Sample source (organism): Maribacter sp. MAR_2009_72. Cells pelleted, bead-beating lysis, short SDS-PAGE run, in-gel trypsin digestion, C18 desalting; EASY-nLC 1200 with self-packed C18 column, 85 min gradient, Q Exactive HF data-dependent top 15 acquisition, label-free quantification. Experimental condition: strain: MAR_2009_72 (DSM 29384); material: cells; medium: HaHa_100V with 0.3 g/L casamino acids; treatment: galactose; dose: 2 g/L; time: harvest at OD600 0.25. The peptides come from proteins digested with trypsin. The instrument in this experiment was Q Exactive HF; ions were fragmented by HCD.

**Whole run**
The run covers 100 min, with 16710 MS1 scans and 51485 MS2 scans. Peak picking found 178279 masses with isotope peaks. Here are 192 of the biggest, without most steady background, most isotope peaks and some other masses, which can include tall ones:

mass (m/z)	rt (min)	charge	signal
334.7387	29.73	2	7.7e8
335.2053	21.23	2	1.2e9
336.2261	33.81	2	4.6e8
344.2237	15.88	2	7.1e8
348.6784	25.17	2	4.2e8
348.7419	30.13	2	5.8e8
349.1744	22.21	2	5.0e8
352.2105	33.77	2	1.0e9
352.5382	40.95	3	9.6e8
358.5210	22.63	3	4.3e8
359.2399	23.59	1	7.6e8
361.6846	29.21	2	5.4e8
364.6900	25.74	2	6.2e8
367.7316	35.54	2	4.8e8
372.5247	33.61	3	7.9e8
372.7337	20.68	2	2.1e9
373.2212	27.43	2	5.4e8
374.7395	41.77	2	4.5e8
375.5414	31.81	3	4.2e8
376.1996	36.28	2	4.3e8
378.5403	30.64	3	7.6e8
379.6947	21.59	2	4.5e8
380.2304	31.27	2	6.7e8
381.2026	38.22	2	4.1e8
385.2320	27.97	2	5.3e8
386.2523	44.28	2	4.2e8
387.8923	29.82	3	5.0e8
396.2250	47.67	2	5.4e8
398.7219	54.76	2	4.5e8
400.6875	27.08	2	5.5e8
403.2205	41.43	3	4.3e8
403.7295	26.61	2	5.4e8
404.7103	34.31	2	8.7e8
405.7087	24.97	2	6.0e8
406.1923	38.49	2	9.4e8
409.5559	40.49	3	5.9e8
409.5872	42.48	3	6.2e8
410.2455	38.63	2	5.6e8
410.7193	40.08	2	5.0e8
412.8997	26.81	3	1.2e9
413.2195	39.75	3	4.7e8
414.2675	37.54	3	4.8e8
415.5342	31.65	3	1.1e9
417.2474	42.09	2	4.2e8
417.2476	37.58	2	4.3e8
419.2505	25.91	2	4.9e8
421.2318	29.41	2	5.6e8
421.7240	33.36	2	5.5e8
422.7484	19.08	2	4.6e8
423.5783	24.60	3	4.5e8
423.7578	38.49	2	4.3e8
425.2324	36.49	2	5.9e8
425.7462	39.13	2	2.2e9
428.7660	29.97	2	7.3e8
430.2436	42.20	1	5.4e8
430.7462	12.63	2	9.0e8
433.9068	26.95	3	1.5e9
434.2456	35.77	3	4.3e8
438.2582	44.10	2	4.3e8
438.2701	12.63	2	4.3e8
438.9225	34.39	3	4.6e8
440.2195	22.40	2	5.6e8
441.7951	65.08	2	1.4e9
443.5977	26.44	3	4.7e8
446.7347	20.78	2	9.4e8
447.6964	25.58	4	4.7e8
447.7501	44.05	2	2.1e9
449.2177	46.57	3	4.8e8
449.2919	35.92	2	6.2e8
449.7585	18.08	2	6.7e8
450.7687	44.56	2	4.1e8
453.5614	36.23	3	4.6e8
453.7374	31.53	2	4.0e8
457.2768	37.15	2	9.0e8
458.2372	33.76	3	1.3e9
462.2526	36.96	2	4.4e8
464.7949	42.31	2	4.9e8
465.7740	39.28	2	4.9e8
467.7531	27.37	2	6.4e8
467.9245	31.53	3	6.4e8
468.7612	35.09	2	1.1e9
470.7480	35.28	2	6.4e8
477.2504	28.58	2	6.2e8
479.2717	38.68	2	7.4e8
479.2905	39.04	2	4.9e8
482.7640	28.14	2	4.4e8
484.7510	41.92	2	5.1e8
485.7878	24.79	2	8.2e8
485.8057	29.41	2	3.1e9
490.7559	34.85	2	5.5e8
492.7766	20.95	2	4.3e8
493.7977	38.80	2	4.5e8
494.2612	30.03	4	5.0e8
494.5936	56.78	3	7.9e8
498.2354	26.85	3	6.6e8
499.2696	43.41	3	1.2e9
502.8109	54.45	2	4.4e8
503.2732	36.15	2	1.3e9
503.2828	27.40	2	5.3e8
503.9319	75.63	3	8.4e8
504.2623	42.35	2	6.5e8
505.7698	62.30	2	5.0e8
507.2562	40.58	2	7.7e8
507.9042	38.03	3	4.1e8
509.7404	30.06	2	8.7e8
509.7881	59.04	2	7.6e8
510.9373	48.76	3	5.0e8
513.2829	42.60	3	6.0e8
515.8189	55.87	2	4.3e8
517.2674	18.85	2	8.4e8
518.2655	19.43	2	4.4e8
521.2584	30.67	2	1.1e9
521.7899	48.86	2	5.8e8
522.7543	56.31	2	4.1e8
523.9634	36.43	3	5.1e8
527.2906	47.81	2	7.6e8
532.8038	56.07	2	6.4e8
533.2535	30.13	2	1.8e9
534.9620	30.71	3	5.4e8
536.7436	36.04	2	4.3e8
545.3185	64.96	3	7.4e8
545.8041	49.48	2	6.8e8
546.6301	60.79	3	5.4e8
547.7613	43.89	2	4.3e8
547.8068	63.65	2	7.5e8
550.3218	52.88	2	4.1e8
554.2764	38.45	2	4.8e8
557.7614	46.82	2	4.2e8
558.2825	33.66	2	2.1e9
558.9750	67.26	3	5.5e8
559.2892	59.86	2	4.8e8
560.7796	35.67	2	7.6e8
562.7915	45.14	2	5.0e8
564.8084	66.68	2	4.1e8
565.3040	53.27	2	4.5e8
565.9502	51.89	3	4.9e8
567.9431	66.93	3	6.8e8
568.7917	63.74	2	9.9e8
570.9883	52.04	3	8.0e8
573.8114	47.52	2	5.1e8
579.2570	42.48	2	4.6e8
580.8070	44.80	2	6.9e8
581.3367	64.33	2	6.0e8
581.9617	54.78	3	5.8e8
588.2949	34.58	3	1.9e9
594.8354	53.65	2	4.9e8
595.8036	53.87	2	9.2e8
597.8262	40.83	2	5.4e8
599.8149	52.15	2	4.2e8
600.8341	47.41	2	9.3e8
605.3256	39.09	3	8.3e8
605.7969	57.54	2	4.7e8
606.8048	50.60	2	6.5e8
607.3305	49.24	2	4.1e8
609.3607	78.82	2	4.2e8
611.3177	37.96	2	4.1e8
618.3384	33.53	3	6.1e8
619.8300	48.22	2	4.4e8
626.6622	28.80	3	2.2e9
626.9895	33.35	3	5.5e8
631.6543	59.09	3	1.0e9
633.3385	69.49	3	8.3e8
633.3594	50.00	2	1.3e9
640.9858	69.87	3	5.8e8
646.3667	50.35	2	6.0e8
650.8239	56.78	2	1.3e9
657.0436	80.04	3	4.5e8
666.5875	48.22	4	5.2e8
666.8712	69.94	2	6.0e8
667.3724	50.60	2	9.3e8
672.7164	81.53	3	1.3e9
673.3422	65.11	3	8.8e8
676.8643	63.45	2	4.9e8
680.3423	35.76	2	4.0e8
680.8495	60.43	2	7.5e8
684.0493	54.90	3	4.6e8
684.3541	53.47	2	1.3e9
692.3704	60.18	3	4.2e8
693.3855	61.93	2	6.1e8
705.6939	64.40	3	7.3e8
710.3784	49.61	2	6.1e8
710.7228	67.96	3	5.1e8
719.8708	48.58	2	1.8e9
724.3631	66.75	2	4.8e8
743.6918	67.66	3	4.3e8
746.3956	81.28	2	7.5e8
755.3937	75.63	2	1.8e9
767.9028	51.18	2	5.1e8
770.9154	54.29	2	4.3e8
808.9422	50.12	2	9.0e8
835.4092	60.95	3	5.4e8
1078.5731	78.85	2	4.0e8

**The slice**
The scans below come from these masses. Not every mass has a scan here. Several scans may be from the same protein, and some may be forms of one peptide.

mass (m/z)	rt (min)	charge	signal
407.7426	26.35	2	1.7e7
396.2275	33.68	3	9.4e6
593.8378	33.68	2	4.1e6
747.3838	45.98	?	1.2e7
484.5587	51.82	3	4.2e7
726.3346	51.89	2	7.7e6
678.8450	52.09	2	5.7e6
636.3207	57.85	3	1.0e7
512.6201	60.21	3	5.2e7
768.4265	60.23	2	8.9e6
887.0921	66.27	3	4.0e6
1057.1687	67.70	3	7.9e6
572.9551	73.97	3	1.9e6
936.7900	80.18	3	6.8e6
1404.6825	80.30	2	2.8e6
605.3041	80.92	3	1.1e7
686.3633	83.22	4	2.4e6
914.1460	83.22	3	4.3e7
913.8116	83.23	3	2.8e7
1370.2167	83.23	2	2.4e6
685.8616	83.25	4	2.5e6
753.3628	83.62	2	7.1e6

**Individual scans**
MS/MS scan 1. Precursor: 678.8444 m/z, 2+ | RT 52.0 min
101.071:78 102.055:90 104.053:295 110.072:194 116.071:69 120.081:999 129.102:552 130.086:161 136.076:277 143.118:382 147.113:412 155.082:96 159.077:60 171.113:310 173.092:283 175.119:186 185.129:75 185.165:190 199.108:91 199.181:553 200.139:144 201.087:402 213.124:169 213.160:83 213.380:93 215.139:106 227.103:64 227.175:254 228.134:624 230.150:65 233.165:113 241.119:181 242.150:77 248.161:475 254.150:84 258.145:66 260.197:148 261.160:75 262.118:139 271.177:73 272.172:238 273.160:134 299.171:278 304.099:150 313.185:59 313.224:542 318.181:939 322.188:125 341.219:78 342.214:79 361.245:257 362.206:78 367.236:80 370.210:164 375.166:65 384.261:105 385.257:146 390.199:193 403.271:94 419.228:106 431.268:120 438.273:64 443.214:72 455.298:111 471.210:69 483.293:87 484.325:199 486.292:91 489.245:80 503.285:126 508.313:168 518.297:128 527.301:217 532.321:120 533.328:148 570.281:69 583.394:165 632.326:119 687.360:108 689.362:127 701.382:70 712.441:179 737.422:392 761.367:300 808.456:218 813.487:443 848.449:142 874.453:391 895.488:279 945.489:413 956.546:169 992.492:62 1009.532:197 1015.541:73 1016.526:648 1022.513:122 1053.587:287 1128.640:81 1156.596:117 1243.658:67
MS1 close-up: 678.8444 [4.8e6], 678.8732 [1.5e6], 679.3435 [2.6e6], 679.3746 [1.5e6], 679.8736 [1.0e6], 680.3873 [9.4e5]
Match: AEFNSAGFSSVLK
Reliability: 99%
Alternative assignments: nothing close
Marked peaks: y1+ 147.113; y2+ 260.197; y5+ 533.328; y7+ 737.422; y8+ 808.456; y9+ 895.488; y10+ 1009.532; y11+ 1156.596; b2+ 201.087; y1-H2O+ 129.102; y1-NH3+ 130.086; a2+ 173.092; imm E 102.055; imm F 120.081

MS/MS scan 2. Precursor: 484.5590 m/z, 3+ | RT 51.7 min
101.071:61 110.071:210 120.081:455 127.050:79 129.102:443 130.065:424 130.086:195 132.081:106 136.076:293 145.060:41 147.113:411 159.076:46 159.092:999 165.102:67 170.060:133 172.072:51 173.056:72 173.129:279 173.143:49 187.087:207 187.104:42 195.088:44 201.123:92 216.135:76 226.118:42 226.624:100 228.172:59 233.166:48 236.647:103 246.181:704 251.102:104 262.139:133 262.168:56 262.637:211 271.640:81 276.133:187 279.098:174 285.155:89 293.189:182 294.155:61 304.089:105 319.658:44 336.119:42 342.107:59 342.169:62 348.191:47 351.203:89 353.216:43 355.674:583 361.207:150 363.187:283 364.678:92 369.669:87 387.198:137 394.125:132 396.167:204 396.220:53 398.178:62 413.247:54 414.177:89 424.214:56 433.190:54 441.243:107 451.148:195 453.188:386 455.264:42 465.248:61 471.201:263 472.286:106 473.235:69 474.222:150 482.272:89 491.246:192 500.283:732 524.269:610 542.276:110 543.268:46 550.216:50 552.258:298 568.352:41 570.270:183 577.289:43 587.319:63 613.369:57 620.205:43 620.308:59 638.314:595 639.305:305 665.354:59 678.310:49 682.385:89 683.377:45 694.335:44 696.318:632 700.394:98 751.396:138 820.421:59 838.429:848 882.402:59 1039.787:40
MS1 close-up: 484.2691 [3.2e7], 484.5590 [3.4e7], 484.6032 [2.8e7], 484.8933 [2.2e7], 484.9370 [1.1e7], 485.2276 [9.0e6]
Match: EFHGVWGDYDVK
Reliability: 99%
Alternative assignments: nothing close
Marked peaks: y1+ 147.113; y2+ 246.181; y3+ 361.207; y4+ 524.269; y4++ 262.637; y5+ 639.305; y6+ 696.318; y7+ 882.402; y8++ 491.246; b3+ 414.177; b4+ 471.201; b5+ 570.270; y1-H2O+ 129.102; y1-NH3+ 130.086; y2-H2O+ 228.172; y6-H2O+ 678.310; y7-NH3++ 433.190; b3-H2O+ 396.167; b4-H2O+ 453.188; b5-H2O+ 552.258; b6-H2O++ 369.669; b7-H2O++ 398.178; a5+ 542.276; int. GD-CO 145.060; int. GD 173.056; int. HG 195.088; int. DY-CO 251.102; int. DY 279.098; int. HGV 294.155; int. GDY 336.119; int. DYD 394.125; int. GDYD 451.148; imm H 110.071; imm F 120.081; imm Y 136.076; imm W 159.092
Apparently also in the isolation window: SKGNLISLFQTDK/3 at m/z 484.27, with b2+ 216.135; y2+ 262.139; y3+ 363.187; b4+ 387.198; b5+ 500.283; b6+ 613.369; y5+ 638.314; b7+ 700.394; y6+ 751.396; y7+ 838.429

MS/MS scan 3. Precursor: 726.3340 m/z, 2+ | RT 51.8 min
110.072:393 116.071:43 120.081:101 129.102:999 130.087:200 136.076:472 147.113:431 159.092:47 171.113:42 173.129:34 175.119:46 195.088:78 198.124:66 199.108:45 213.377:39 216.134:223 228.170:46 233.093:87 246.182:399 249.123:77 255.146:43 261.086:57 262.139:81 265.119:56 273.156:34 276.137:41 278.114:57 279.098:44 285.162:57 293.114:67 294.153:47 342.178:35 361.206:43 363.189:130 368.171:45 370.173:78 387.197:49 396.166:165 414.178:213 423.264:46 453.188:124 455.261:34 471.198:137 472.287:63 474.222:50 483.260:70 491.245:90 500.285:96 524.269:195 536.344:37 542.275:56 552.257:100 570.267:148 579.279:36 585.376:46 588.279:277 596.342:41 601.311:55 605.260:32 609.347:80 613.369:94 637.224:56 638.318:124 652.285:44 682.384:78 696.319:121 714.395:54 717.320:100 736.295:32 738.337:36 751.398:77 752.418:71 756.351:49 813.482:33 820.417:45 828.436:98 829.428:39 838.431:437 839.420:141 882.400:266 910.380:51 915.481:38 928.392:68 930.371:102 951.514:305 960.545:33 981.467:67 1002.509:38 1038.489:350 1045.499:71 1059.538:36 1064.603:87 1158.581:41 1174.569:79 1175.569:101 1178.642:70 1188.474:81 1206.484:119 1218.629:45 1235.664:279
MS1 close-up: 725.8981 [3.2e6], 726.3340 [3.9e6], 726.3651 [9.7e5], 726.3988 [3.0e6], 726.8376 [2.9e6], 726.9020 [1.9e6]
Same neutral mass as scan 2, at another charge and at about the same time. The peaks in common include that scan's b4+, b5+, y1+, y2+, y3+, y4+, y6+ and y7+.
Match: EFHGVWGDYDVK
Reliability: 99%
Alternative assignments: nothing close
Marked peaks: y1+ 147.113; y2+ 246.182; y3+ 361.206; y4+ 524.269; y6+ 696.319; y7+ 882.400; y8+ 981.467; y9+ 1038.489; y10++ 588.279; b3+ 414.178; b4+ 471.198; b5+ 570.267; b6+ 756.351; b8+ 928.392; b10+ 1206.484; y1-H2O+ 129.102; y1-NH3+ 130.087; y2-H2O+ 228.170; b3-H2O+ 396.166; b4-H2O+ 453.188; b5-H2O+ 552.257; b6-H2O+ 738.337; b8-H2O+ 910.380; b10-H2O+ 1188.474; a2+ 249.123; a5+ 542.275; p-H2O++ 717.320; int. HG 195.088; int. DY 279.098; imm H 110.072; imm F 120.081; imm Y 136.076; imm W 159.092
Apparently also in the isolation window: SKGNLISLFQTDK/2 at m/z 725.90, with b2+ 216.134; y2+ 262.139; b3+ 273.156; y3+ 363.189; b4+ 387.197; y4+ 491.245; b5+ 500.285; b6+ 613.369; y5+ 638.318; y6+ 751.398; b8+ 813.482; y7+ 838.431; y8+ 951.514; b9+ 960.545; y9+ 1064.603; y10+ 1178.642; y11+ 1235.664

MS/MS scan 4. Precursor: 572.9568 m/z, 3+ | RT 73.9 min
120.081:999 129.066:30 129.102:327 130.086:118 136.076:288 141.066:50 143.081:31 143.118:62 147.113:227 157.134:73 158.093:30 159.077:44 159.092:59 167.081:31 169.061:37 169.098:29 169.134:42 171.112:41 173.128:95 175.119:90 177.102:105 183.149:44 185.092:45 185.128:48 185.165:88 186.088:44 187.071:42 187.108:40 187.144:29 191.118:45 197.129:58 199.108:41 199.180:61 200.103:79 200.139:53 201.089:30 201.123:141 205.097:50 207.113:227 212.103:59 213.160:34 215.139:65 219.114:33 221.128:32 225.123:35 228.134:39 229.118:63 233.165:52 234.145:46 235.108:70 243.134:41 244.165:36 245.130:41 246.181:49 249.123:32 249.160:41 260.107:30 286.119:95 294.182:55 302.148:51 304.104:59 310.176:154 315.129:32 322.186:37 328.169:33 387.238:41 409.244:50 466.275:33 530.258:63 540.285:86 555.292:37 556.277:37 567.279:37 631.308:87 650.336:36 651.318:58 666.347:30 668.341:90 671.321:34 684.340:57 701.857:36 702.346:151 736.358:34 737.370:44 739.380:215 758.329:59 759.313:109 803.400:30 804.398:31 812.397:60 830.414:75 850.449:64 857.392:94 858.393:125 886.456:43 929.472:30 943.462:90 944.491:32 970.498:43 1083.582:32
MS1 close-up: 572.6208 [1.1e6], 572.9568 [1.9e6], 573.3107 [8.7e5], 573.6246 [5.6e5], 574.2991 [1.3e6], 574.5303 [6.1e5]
Match: TPFGIDAAGFAQMVYK isolated at M+1
Reliability: 99%
Alternative assignments: nothing close
Marked peaks: y1+ 147.113; y2+ 310.176; y3+ 409.244; y4+ 540.285; y5+ 668.341; y6+ 739.380; y7+ 886.456; y8+ 943.462; b2+ 199.108; b6+ 631.308; b7+ 702.346; y1-H2O+ 129.102; y1-NH3+ 130.086; y5-NH3+ 651.318; b3-H2O+ 328.169; b7-H2O+ 684.340; b9-H2O+ 812.397; a2+ 171.112; int. AAG 200.103; int. PFG 302.148; int. DAAG 315.129; int. PFGID 530.258; imm F 120.081; imm Y 136.076

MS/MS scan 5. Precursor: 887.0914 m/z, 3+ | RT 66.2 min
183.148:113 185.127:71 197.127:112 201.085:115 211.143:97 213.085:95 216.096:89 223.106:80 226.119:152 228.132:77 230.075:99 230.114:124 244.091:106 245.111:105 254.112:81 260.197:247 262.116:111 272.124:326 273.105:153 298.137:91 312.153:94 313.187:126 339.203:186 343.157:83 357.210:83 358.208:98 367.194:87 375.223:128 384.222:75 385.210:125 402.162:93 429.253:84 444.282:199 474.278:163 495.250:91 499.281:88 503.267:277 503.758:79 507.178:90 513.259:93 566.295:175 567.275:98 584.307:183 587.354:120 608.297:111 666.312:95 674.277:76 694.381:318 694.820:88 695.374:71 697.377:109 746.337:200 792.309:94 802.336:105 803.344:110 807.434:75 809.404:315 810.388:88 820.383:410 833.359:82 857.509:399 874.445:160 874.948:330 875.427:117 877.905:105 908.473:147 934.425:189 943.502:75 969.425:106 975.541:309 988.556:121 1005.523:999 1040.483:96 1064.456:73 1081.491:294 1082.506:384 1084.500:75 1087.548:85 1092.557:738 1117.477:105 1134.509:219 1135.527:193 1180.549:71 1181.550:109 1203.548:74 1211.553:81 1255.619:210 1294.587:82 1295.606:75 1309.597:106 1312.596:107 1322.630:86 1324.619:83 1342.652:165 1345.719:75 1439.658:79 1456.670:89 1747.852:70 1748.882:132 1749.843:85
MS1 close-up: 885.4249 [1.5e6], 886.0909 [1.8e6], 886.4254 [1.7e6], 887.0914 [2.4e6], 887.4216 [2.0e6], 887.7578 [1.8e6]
Match: EAAIQAINDNYNSYSPVDGYVDLK
Reliability: 99%
Alternative assignments: nothing close
Marked peaks: y2+ 260.197; y3+ 375.223; y6+ 694.381; y7+ 809.404; y8+ 908.473; y9+ 1005.523; y9++ 503.267; y10+ 1092.557; y11+ 1255.619; y12+ 1342.652; y13+ 1456.670; y14++ 810.388; b2+ 201.085; b3+ 272.124; b4+ 385.210; b5+ 513.259; b6+ 584.307; b7+ 697.377; b10+ 1040.483; b11+ 1203.548; y3-H2O+ 357.210; y12-H2O+ 1324.619; y13-NH3+ 1439.658; b3-H2O+ 254.112; b4-H2O+ 367.194; b5-H2O+ 495.250; b6-H2O+ 566.295; b6-NH3+ 567.275; int. PVD 312.153; int. AIQ 313.187; int. AAIQ 384.222

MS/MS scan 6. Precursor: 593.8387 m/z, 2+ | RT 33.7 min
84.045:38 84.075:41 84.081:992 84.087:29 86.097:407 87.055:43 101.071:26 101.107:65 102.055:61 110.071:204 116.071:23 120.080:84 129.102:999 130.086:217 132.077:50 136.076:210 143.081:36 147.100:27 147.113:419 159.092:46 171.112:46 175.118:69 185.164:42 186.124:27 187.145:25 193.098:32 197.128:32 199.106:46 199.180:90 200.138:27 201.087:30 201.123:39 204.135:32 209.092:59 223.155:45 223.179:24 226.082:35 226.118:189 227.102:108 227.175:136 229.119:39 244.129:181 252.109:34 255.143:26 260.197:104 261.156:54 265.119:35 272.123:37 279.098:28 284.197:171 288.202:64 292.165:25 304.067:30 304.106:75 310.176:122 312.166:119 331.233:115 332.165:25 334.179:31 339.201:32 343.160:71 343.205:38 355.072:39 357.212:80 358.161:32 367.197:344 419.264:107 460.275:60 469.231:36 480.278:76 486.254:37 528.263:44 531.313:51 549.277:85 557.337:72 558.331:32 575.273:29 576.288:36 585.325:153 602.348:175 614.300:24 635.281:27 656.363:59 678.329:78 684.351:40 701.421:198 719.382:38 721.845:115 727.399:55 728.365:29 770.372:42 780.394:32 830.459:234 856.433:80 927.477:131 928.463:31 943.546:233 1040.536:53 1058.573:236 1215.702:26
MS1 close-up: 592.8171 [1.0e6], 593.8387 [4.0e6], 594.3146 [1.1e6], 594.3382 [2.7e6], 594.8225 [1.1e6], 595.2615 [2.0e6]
Match: KDIEVAAEALK
Reliability: 99%
Alternative assignments: nothing close
From: a variant or close relative of 2-isopropylmalate synthase (SAMN05192540_3299, A0A1H4SXC6, Maribacter dokdonensis)
Marked peaks: y1+ 147.113; y2+ 260.197; y3+ 331.233; y4+ 460.275; y5+ 531.313; y6+ 602.348; y7+ 701.421; y8+ 830.459; y9+ 943.546; y10+ 1058.573; b2+ 244.129; b3+ 357.212; b4+ 486.254; b5+ 585.325; b6+ 656.363; b7+ 727.399; b8+ 856.433; b9+ 927.477; y1-H2O+ 129.102; y1-NH3+ 130.086; b2-H2O+ 226.118; b2-NH3+ 227.102; b3-H2O+ 339.201; b4-NH3+ 469.231; a1+ 101.107; int. AAE 272.123; int. AAEA 343.160; int. DIE 358.161; imm E-H2O 84.045; imm K-NH3 84.081; imm L/I 86.097; imm E 102.055

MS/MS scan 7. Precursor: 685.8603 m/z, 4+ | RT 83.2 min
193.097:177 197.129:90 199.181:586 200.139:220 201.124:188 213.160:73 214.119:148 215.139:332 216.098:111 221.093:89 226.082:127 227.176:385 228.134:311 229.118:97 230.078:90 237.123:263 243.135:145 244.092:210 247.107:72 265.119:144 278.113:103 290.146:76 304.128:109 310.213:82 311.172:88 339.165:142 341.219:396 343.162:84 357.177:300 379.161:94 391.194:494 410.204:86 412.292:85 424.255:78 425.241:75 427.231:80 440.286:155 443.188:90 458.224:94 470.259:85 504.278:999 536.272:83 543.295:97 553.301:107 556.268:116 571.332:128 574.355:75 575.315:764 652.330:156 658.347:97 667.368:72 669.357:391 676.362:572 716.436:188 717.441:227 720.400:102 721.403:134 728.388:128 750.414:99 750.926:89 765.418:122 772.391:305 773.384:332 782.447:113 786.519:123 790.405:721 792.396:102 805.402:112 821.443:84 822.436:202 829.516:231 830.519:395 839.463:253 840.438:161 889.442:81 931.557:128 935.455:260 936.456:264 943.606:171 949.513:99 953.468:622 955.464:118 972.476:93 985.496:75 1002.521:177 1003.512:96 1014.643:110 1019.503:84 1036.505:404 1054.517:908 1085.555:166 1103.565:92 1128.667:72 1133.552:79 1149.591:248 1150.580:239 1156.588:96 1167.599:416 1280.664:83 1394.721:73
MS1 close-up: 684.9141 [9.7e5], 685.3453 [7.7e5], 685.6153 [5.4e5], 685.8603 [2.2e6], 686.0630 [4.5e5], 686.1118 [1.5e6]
Match: ILNVNDLGYTLENLLTYNTALTDR isolated at M+1
Reliability: 95%
Alternative assignments: nothing close
Marked peaks: y2+ 290.146; y3+ 391.194; y4+ 504.278; y5+ 575.315; y6+ 676.362; y7+ 790.405; y8+ 953.468; y9+ 1054.517; y10+ 1167.599; y12+ 1394.721; y20++ 1150.580; b2+ 227.176; b3+ 341.219; b4+ 440.286; b6+ 669.357; b7+ 782.447; b8+ 839.463; b9+ 1002.521; b10+ 1103.565; y6-H2O+ 658.347; y7-H2O+ 772.391; y7-NH3+ 773.384; y8-H2O+ 935.455; y9-H2O+ 1036.505; y10-H2O+ 1149.591; b6-NH3+ 652.330; b7-NH3+ 765.418; b8-NH3+ 822.436; b9-NH3+ 985.496; b10-H2O+ 1085.555; a2+ 199.181; a4+ 412.292; int. GY-CO 193.097; int. TL-H2O 197.129; int. LN-CO 200.139; int. DL-CO 201.124; int. NV 214.119; int. TL 215.139; int. NT 216.098; int. GY 221.093; int. EN-H2O 226.082; int. LN 228.134; int. DL 229.118; int. ND 230.078; int. YT-CO 237.123; int. LE 243.135; int. EN 244.092; int. YT-H2O 247.107; int. YT 265.119; int. YN 278.113; int. LEN-H2O 339.165; int. NDL 343.162; int. LEN 357.177; int. TYN 379.161; int. NVND 443.188; int. TLEN 458.224; int. LENL 470.259; y8-H2O+ isotope 936.456

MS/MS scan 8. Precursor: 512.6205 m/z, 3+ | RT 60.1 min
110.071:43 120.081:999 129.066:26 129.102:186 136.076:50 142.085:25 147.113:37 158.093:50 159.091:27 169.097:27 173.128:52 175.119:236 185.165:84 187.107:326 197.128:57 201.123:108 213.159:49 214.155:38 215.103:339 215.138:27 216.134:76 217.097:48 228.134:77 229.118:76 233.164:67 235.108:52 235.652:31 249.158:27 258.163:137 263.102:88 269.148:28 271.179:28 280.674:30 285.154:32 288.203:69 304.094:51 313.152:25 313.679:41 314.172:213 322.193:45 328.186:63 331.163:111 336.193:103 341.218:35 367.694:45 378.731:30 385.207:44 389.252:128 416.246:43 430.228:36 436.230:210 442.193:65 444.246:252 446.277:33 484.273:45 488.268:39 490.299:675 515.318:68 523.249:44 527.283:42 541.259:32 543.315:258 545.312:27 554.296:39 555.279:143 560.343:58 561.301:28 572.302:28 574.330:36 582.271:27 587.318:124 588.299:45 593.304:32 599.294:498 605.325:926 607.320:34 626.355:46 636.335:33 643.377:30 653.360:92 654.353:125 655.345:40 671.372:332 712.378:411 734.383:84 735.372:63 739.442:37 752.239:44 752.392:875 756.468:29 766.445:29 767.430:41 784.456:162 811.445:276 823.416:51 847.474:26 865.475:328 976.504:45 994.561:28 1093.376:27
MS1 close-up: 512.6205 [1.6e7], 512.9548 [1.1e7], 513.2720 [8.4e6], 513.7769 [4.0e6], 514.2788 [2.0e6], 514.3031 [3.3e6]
Match: SKDIVQIFDTTLR
Reliability: 99%
Alternative assignments: nothing close
From: 2-isopropylmalate synthase (SAMN05192540_3299, A0A1H4SXC6, Maribacter dokdonensis)
Marked peaks: y1+ 175.119; y2+ 288.203; y3+ 389.252; y4+ 490.299; y5+ 605.325; y6+ 752.392; y7+ 865.475; b2+ 216.134; b3+ 331.163; b4+ 444.246; b5+ 543.315; b6+ 671.372; b6++ 336.193; b7+ 784.456; y1-NH3+ 158.093; y2-NH3+ 271.179; y5-H2O+ 587.318; y5-NH3+ 588.299; y6-H2O+ 734.383; y6-NH3+ 735.372; y6-H2O++ 367.694; y7-H2O+ 847.474; y8-NH3+ 976.504; y8-H2O++ 488.268; b3-H2O+ 313.152; b6-H2O+ 653.360; b6-NH3+ 654.353; b7-H2O+ 766.445; b7-NH3+ 767.430; a5+ 515.318; a6+ 643.377; a7+ 756.468; int. IV-CO 185.165; int. TL-H2O 197.128; int. DI-CO 201.123; int. IV 213.159; int. TL 215.138; int. VQ 228.134; int. DI 229.118; int. FD-CO 235.108; int. FD 263.102; int. DIV 328.186; int. IVQ 341.218; imm F 120.081
Apparently also in the isolation window: DVVLYGFGR/2 at m/z 513.28, with b2+ 215.103; b3+ 314.172; y4+ 436.230; y5+ 599.294; y6+ 712.378; y7+ 811.445

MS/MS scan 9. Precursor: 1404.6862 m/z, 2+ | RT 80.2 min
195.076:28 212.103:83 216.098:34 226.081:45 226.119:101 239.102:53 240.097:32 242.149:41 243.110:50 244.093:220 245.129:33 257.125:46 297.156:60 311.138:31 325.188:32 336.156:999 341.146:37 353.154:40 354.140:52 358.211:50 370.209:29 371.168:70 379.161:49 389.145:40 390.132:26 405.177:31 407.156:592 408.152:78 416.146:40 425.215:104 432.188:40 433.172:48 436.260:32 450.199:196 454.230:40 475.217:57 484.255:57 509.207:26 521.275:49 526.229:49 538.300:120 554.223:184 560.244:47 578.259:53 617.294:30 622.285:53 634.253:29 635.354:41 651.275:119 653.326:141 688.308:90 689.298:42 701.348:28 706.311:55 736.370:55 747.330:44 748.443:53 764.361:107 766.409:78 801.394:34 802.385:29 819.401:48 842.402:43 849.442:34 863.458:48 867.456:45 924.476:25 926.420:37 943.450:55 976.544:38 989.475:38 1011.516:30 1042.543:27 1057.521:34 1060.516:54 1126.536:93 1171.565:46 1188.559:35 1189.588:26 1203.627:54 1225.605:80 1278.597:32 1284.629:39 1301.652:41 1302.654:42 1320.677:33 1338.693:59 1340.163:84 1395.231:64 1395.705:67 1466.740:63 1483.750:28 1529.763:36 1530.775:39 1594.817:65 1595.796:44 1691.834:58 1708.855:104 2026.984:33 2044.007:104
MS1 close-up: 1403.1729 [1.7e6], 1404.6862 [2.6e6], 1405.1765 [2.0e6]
Match: NEYFPIPQAQIDITGSDVLQQNPGY isolated at M+1
Reliability: 99%
Alternative assignments: nothing close
Marked peaks: y2+ 239.102; y3+ 336.156; y4+ 450.199; y5+ 578.259; y6+ 706.311; y7+ 819.401; y12+ 1278.597; y19+ 2044.007; b2+ 244.093; b3+ 407.156; b4+ 554.223; b5+ 651.275; b6+ 764.361; b8+ 989.475; b9+ 1060.516; b10+ 1188.559; b11+ 1301.652; b13+ 1529.763; y4-H2O+ 432.188; y4-NH3+ 433.172; y19-NH3+ 2026.984; b2-H2O+ 226.081; b3-H2O+ 389.145; b3-NH3+ 390.132; b5-NH3+ 634.253; b6-NH3+ 747.330; b11-NH3+ 1284.629; a2+ 216.098; a3+ 379.161; a4+ 526.229; a6+ 736.370; int. NP 212.103; int. PQ 226.119; int. QI 242.149; int. QN 243.110; int. FP 245.129; int. QQ 257.125; int. PQA 297.156; int. YF 311.138; int. FPI 358.211; int. LQQ 370.209; int. QQN 371.168; int. PQAQ 425.215; int. YFPI 521.275; int. PQAQI 538.300; int. PIPQAQ 635.354; int. PQAQID 653.326; b11+ isotope 1302.654; b13+ isotope 1530.775

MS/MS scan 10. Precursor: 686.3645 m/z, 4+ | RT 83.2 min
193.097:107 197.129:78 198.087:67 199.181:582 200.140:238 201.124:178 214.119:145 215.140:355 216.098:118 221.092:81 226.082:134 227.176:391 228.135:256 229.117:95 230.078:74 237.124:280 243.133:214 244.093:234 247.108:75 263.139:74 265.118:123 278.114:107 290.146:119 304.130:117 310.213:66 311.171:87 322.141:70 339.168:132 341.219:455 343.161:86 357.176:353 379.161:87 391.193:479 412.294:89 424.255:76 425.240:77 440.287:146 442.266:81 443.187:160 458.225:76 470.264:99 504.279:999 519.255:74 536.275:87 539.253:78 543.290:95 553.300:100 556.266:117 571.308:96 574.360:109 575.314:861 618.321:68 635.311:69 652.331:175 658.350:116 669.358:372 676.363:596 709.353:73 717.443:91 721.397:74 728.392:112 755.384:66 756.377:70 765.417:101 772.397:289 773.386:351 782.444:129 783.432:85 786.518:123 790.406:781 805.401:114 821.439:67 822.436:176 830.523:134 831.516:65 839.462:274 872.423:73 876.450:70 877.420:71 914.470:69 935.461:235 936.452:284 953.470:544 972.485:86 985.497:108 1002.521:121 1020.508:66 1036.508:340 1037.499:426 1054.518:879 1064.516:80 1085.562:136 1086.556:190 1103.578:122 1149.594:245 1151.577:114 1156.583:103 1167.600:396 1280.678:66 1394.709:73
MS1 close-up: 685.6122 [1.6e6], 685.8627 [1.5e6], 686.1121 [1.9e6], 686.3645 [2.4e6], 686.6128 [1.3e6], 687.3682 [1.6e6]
Match: ILNVNDLGYTLENLLTYNTALTDR isolated at M+3
Reliability: 98%
Alternative assignments: nothing close
Marked peaks: y2+ 290.146; y3+ 391.193; y4+ 504.279; y5+ 575.314; y6+ 676.363; y7+ 790.406; y8+ 953.470; y9+ 1054.518; y10+ 1167.600; y11+ 1280.678; b2+ 227.176; b3+ 341.219; b4+ 440.287; b6+ 669.358; b7+ 782.444; b8+ 839.462; b9+ 1002.521; b10+ 1103.578; y6-H2O+ 658.350; y7-H2O+ 772.397; y7-NH3+ 773.386; y8-H2O+ 935.461; y8-NH3+ 936.452; y9-H2O+ 1036.508; y9-NH3+ 1037.499; y10-H2O+ 1149.594; b6-NH3+ 652.331; b7-NH3+ 765.417; b8-NH3+ 822.436; b9-NH3+ 985.497; b10-H2O+ 1085.562; b10-NH3+ 1086.556; a2+ 199.181; a4+ 412.294; int. GY-CO 193.097; int. TL-H2O 197.129; int. NT-H2O 198.087; int. LN-CO 200.140; int. DL-CO 201.124; int. NV 214.119; int. TL 215.140; int. NT 216.098; int. GY 221.092; int. EN-H2O 226.082; int. LN 228.135; int. DL 229.117; int. ND 230.078; int. YT-CO 237.124; int. LE 243.133; int. EN 244.093; int. YT-H2O 247.108; int. YT 265.118; int. YN 278.114; int. GYT-H2O 304.130; int. GYT 322.141; int. LEN-H2O 339.168; int. NDL 343.161; int. LEN 357.176; int. TYN 379.161; int. NLLT 442.266; int. NVND 443.187; int. TLEN 458.225; int. LENL 470.264

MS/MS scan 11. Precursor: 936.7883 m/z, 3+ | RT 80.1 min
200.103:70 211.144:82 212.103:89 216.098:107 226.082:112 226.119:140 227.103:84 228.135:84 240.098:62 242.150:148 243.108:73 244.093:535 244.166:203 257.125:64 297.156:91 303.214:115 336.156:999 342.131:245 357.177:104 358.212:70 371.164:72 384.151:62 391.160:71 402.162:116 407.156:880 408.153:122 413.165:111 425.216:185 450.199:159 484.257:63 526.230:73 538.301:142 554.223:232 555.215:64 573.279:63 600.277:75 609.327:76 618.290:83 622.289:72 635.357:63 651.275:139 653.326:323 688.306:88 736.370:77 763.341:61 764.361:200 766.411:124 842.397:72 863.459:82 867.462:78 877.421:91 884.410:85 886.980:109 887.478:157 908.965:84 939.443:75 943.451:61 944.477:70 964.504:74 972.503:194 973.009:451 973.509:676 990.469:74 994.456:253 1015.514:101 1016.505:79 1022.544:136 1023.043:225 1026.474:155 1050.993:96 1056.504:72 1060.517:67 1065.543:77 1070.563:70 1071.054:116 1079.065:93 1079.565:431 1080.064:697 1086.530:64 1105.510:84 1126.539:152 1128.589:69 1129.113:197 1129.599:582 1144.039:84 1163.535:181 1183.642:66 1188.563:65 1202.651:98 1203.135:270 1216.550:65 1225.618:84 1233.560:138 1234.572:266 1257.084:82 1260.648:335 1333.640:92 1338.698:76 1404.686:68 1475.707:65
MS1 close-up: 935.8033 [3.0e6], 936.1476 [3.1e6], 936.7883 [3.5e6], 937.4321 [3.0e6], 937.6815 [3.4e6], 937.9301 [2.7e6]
Match: NEYFPIPQAQIDITGSDVLQQNPGY isolated at M+1
Reliability: 85%
Alternative assignments: nothing close
Marked peaks: y3+ 336.156; y4+ 450.199; b2+ 244.093; b3+ 407.156; b4+ 554.223; b5+ 651.275; b6+ 764.361; b9+ 1060.517; b10+ 1188.563; b2-H2O+ 226.082; a2+ 216.098; a4+ 526.230; a6+ 736.370; int. PQA 297.156; int. QID 357.177; int. FPI 358.212; int. PQAQ 425.216; int. PQAQI 538.301; int. PQAQID 653.326

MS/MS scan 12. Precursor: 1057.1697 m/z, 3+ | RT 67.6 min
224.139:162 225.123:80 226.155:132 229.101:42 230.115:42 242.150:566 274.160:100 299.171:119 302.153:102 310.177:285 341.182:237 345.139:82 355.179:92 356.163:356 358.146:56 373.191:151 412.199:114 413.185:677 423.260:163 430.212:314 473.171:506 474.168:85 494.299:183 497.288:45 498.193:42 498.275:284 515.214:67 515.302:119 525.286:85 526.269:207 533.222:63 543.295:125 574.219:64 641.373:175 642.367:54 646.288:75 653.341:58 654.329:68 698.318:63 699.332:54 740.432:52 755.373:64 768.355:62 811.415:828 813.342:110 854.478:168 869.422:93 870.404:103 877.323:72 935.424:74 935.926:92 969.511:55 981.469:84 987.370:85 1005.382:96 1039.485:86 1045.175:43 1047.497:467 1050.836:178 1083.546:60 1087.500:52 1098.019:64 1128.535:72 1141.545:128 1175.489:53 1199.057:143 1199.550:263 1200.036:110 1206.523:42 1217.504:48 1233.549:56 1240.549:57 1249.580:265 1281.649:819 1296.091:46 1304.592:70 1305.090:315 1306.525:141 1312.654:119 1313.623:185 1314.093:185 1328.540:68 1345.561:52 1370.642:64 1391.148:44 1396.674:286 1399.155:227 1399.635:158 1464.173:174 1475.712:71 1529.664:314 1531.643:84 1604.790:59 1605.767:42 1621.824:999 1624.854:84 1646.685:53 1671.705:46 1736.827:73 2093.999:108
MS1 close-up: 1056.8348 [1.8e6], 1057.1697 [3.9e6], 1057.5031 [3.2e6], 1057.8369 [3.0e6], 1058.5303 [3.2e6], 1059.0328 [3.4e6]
Match: QIMGIQTDSTPMEDPKDPTNDNVFALYK isolated at M+1
Reliability: 99%
Alternative assignments: nothing close
Marked peaks: y2+ 310.177; y3+ 423.260; y4+ 494.299; y5+ 641.373; y6+ 740.432; y7+ 854.478; y8+ 969.511; y9+ 1083.546; y11+ 1281.649; y12+ 1396.674; y14+ 1621.824; y14++ 811.415; y18+ 2093.999; y18++ 1047.497; y19++ 1098.019; y20++ 1141.545; y21++ 1199.057; y22++ 1249.580; y26++ 1464.173; b2+ 242.150; b3+ 373.191; b4+ 430.212; b5+ 543.295; y14-NH3+ 1604.790; y23-H2O++ 1304.592; y23-NH3++ 1305.090; b2-H2O+ 224.139; b2-NH3+ 225.123; b3-H2O+ 355.179; b3-NH3+ 356.163; b4-H2O+ 412.199; b4-NH3+ 413.185; b5-H2O+ 525.286; b5-NH3+ 526.269; b6-H2O+ 653.341; b6-NH3+ 654.329; b7-NH3+ 755.373; b8-H2O+ 869.422; b8-NH3+ 870.404; b14-H2O+ 1529.664; b17-H2O++ 935.424; b17-NH3++ 935.926; b22-NH3++ 1206.523; a5+ 515.302; p-H2O+++ 1050.836; int. PK 226.155; int. PM 229.101; int. QT 230.115; int. GIQ 299.171; int. IMG 302.153; int. DPK 341.182; int. QTD 345.139; int. PME 358.146; int. PMED 473.171; int. PMEDPK 698.318; y21++ isotope 1199.550

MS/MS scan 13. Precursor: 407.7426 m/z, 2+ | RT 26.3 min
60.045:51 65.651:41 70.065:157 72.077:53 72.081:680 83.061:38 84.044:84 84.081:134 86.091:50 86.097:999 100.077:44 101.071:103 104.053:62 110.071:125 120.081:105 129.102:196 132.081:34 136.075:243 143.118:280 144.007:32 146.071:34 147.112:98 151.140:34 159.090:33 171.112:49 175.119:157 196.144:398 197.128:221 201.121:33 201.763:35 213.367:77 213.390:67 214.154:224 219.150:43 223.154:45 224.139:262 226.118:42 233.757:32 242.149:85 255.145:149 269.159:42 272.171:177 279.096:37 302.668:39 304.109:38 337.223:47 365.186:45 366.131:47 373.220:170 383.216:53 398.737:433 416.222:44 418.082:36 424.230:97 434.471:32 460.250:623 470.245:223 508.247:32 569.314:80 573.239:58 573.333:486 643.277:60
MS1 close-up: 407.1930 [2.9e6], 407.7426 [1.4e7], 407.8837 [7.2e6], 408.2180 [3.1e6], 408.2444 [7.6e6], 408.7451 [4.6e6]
Match: QLLSTPR
Reliability: 90%
Alternative assignments: nothing close
Marked peaks: y1+ 175.119; y2+ 272.171; y3+ 373.220; y4+ 460.250; y5+ 573.333; b2+ 242.149; y2-NH3+ 255.145; b2-H2O+ 224.139; b3-H2O+ 337.223; a1+ 101.071; a2+ 214.154; p-H2O++ 398.737; int. LS 201.121; imm S 60.045; imm P 70.065; imm Q-NH3 84.044; imm L/I 86.097

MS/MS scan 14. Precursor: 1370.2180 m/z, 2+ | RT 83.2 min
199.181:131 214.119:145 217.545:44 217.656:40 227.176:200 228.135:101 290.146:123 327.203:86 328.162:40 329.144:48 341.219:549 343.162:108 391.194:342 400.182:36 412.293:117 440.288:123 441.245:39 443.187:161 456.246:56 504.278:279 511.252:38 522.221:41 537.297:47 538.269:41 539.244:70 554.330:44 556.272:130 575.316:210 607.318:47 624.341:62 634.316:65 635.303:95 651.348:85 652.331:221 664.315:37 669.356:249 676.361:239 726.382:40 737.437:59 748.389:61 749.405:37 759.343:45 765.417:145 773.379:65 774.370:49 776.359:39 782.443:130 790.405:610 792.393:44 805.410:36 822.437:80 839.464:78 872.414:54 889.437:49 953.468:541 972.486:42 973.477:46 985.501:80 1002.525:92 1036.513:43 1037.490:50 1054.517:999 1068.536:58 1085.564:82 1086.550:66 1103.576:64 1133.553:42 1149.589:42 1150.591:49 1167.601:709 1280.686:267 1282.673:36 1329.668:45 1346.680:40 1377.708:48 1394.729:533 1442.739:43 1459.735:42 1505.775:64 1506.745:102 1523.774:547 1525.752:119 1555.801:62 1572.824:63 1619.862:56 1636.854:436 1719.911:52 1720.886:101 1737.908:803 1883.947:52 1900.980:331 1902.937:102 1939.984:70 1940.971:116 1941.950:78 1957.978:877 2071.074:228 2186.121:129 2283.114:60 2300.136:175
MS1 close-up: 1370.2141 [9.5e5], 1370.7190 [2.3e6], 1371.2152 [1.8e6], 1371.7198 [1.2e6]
Match: ILNVNDLGYTLENLLTYNTALTDR
Reliability: 99%
Alternative assignments: nothing close
Marked peaks: y2+ 290.146; y3+ 391.194; y4+ 504.278; y5+ 575.316; y6+ 676.361; y7+ 790.405; y8+ 953.468; y9+ 1054.517; y10+ 1167.601; y11+ 1280.686; y12+ 1394.729; y13+ 1523.774; y14+ 1636.854; y15+ 1737.908; y16+ 1900.980; y17+ 1957.978; y18+ 2071.074; y20+ 2300.136; b2+ 227.176; b3+ 341.219; b4+ 440.288; b5+ 554.330; b6+ 669.356; b7+ 782.443; b8+ 839.464; b9+ 1002.525; b10+ 1103.576; b13+ 1459.735; b14+ 1572.824; y7-NH3+ 773.379; y9-H2O+ 1036.513; y9-NH3+ 1037.490; y10-H2O+ 1149.589; y12-NH3+ 1377.708; y13-H2O+ 1505.775; y13-NH3+ 1506.745; y15-NH3+ 1720.886; y16-NH3+ 1883.947; y17-H2O+ 1939.984; y17-NH3+ 1940.971; y20-NH3+ 2283.114; b6-H2O+ 651.348; b6-NH3+ 652.331; b7-NH3+ 765.417; b8-NH3+ 822.437; b9-NH3+ 985.501; b10-H2O+ 1085.564; b10-NH3+ 1086.550; b14-NH3+ 1555.801; a2+ 199.181; a4+ 412.293; int. NV 214.119; int. LN 228.135; int. LNV 327.203; int. NVN 328.162; int. VND 329.144; int. NDL 343.162; int. NDLG 400.182; int. LNVN 441.245; int. NVND 443.187; y10-H2O+ isotope 1150.591

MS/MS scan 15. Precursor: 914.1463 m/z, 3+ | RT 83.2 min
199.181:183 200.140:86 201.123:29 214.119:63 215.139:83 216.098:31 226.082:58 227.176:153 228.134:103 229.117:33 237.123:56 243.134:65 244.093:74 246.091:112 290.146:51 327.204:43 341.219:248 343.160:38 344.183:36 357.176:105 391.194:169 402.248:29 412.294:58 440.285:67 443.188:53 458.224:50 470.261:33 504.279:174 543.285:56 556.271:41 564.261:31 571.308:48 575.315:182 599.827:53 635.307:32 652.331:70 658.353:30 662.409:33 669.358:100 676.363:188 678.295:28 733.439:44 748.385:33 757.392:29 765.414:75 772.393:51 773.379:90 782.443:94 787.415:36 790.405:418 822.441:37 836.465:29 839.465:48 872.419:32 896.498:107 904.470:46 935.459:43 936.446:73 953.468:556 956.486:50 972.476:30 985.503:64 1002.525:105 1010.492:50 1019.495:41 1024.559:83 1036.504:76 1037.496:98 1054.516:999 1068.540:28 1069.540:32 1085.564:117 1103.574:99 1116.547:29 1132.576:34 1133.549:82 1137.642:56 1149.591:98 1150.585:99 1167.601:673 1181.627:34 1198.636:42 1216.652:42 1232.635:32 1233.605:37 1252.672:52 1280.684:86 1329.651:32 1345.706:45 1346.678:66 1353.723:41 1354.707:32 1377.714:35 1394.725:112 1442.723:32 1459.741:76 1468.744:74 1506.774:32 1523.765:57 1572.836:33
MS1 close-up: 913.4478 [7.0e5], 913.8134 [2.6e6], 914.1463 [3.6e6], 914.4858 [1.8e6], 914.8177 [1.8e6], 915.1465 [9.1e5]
Match: ILNVNDLGYTLENLLTYNTALTDR isolated at M+1
Reliability: 99%
Alternative assignments: nothing close
Marked peaks: y2+ 290.146; y3+ 391.194; y4+ 504.279; y5+ 575.315; y6+ 676.363; y7+ 790.405; y8+ 953.468; y9+ 1054.516; y10+ 1167.601; y11+ 1280.684; y12+ 1394.725; y13+ 1523.765; y20++ 1150.585; b2+ 227.176; b3+ 341.219; b4+ 440.285; b6+ 669.358; b7+ 782.443; b8+ 839.465; b9+ 1002.525; b10+ 1103.574; b11+ 1216.652; b12+ 1345.706; b13+ 1459.741; b14+ 1572.836; y6-H2O+ 658.353; y7-H2O+ 772.393; y7-NH3+ 773.379; y8-H2O+ 935.459; y8-NH3+ 936.446; y9-H2O+ 1036.504; y9-NH3+ 1037.496; y10-H2O+ 1149.591; y12-NH3+ 1377.714; b6-NH3+ 652.331; b7-NH3+ 765.414; b8-NH3+ 822.441; b9-NH3+ 985.503; b10-H2O+ 1085.564; b11-H2O+ 1198.636; b13-NH3+ 1442.723; a2+ 199.181; a4+ 412.294; int. LN-CO 200.140; int. DL-CO 201.123; int. NV 214.119; int. TL 215.139; int. NT 216.098; int. EN-H2O 226.082; int. LN 228.134; int. DL 229.117; int. LE 243.134; int. EN 244.093; int. LNV 327.204; int. NDL 343.160; int. TLE 344.183; int. LEN 357.176; int. NVND 443.188; int. TLEN 458.224; int. LENL 470.261

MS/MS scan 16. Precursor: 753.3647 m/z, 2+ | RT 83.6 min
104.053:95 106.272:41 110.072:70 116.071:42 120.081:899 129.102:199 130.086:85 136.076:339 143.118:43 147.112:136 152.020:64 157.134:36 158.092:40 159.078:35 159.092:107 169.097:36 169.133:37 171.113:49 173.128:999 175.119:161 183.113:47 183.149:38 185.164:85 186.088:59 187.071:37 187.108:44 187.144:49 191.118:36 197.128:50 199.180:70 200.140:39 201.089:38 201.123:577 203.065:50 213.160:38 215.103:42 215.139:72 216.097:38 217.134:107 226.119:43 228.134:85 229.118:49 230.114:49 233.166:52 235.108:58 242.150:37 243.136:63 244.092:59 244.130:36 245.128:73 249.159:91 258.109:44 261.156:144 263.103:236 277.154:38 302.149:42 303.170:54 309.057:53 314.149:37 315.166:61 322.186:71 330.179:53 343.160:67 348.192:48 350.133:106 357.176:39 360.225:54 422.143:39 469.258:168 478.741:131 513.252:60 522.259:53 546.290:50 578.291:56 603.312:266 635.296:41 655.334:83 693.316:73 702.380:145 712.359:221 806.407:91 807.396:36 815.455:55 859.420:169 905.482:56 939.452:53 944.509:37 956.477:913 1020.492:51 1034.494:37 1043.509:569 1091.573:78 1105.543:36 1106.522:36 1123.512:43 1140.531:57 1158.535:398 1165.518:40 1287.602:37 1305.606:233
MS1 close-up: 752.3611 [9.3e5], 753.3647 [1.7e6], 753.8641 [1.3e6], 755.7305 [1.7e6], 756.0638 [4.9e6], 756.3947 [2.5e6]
Match: SLFDSPFGWFFR
Reliability: 99%
Alternative assignments: nothing close
From: Acyltransferase (CJ263_15150, A0A223V921, Maribacter cobaltidurans)
Marked peaks: y1+ 175.119; y2+ 322.186; y3+ 469.258; y4+ 655.334; y5+ 712.359; y6+ 859.420; y7+ 956.477; y7++ 478.741; y8+ 1043.509; y8++ 522.259; y9+ 1158.535; y10+ 1305.606; b2+ 201.123; b3+ 348.192; y1-NH3+ 158.092; y7-NH3+ 939.452; y8-H2O++ 513.252; y9-H2O+ 1140.531; y10-H2O+ 1287.602; b2-H2O+ 183.113; b3-H2O+ 330.179; a2+ 173.128; int. DS 203.065; int. PF-CO 217.134; int. FD-CO 235.108; int. PF 245.128; int. FD 263.103; int. PFG 302.149; int. FDS 350.133; int. PFGWF 635.296; imm F 120.081; imm W 159.092

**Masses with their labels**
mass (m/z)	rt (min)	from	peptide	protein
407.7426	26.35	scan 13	QLLSTPR	-
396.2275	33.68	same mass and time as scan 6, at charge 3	KDIEVAAEALK	a variant or close relative of 2-isopropylmalate synthase (A0A1H4SXC6)
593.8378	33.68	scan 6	KDIEVAAEALK	a variant or close relative of 2-isopropylmalate synthase (A0A1H4SXC6)
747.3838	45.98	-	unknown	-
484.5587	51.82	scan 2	EFHGVWGDYDVK	-
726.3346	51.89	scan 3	EFHGVWGDYDVK	-
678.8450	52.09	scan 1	AEFNSAGFSSVLK	-
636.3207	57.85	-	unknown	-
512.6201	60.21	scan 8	SKDIVQIFDTTLR	2-isopropylmalate synthase (A0A1H4SXC6)
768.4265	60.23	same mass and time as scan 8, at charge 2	SKDIVQIFDTTLR	2-isopropylmalate synthase (A0A1H4SXC6)
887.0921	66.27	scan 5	EAAIQAINDNYNSYSPVDGYVDLK	-
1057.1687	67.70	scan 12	QIMGIQTDSTPMEDPKDPTNDNVFALYK isolated at M+1	-
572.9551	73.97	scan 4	TPFGIDAAGFAQMVYK isolated at M+1	-
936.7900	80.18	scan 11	NEYFPIPQAQIDITGSDVLQQNPGY isolated at M+1	-
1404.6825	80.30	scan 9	NEYFPIPQAQIDITGSDVLQQNPGY isolated at M+1	-
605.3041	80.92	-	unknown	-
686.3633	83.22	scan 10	ILNVNDLGYTLENLLTYNTALTDR isolated at M+3	-
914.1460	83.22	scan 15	ILNVNDLGYTLENLLTYNTALTDR isolated at M+1	-
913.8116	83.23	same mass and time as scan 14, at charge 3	ILNVNDLGYTLENLLTYNTALTDR	-
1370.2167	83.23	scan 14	ILNVNDLGYTLENLLTYNTALTDR	-
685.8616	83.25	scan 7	ILNVNDLGYTLENLLTYNTALTDR isolated at M+1	-
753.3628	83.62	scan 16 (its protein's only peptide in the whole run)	SLFDSPFGWFFR	Acyltransferase (A0A223V921) (rests on one peptide)

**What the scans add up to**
- Scans 6 and 8: 2 peptides of 2-isopropylmalate synthase (SAMN05192540_3299, A0A1H4SXC6, Maribacter dokdonensis) or of its close relatives.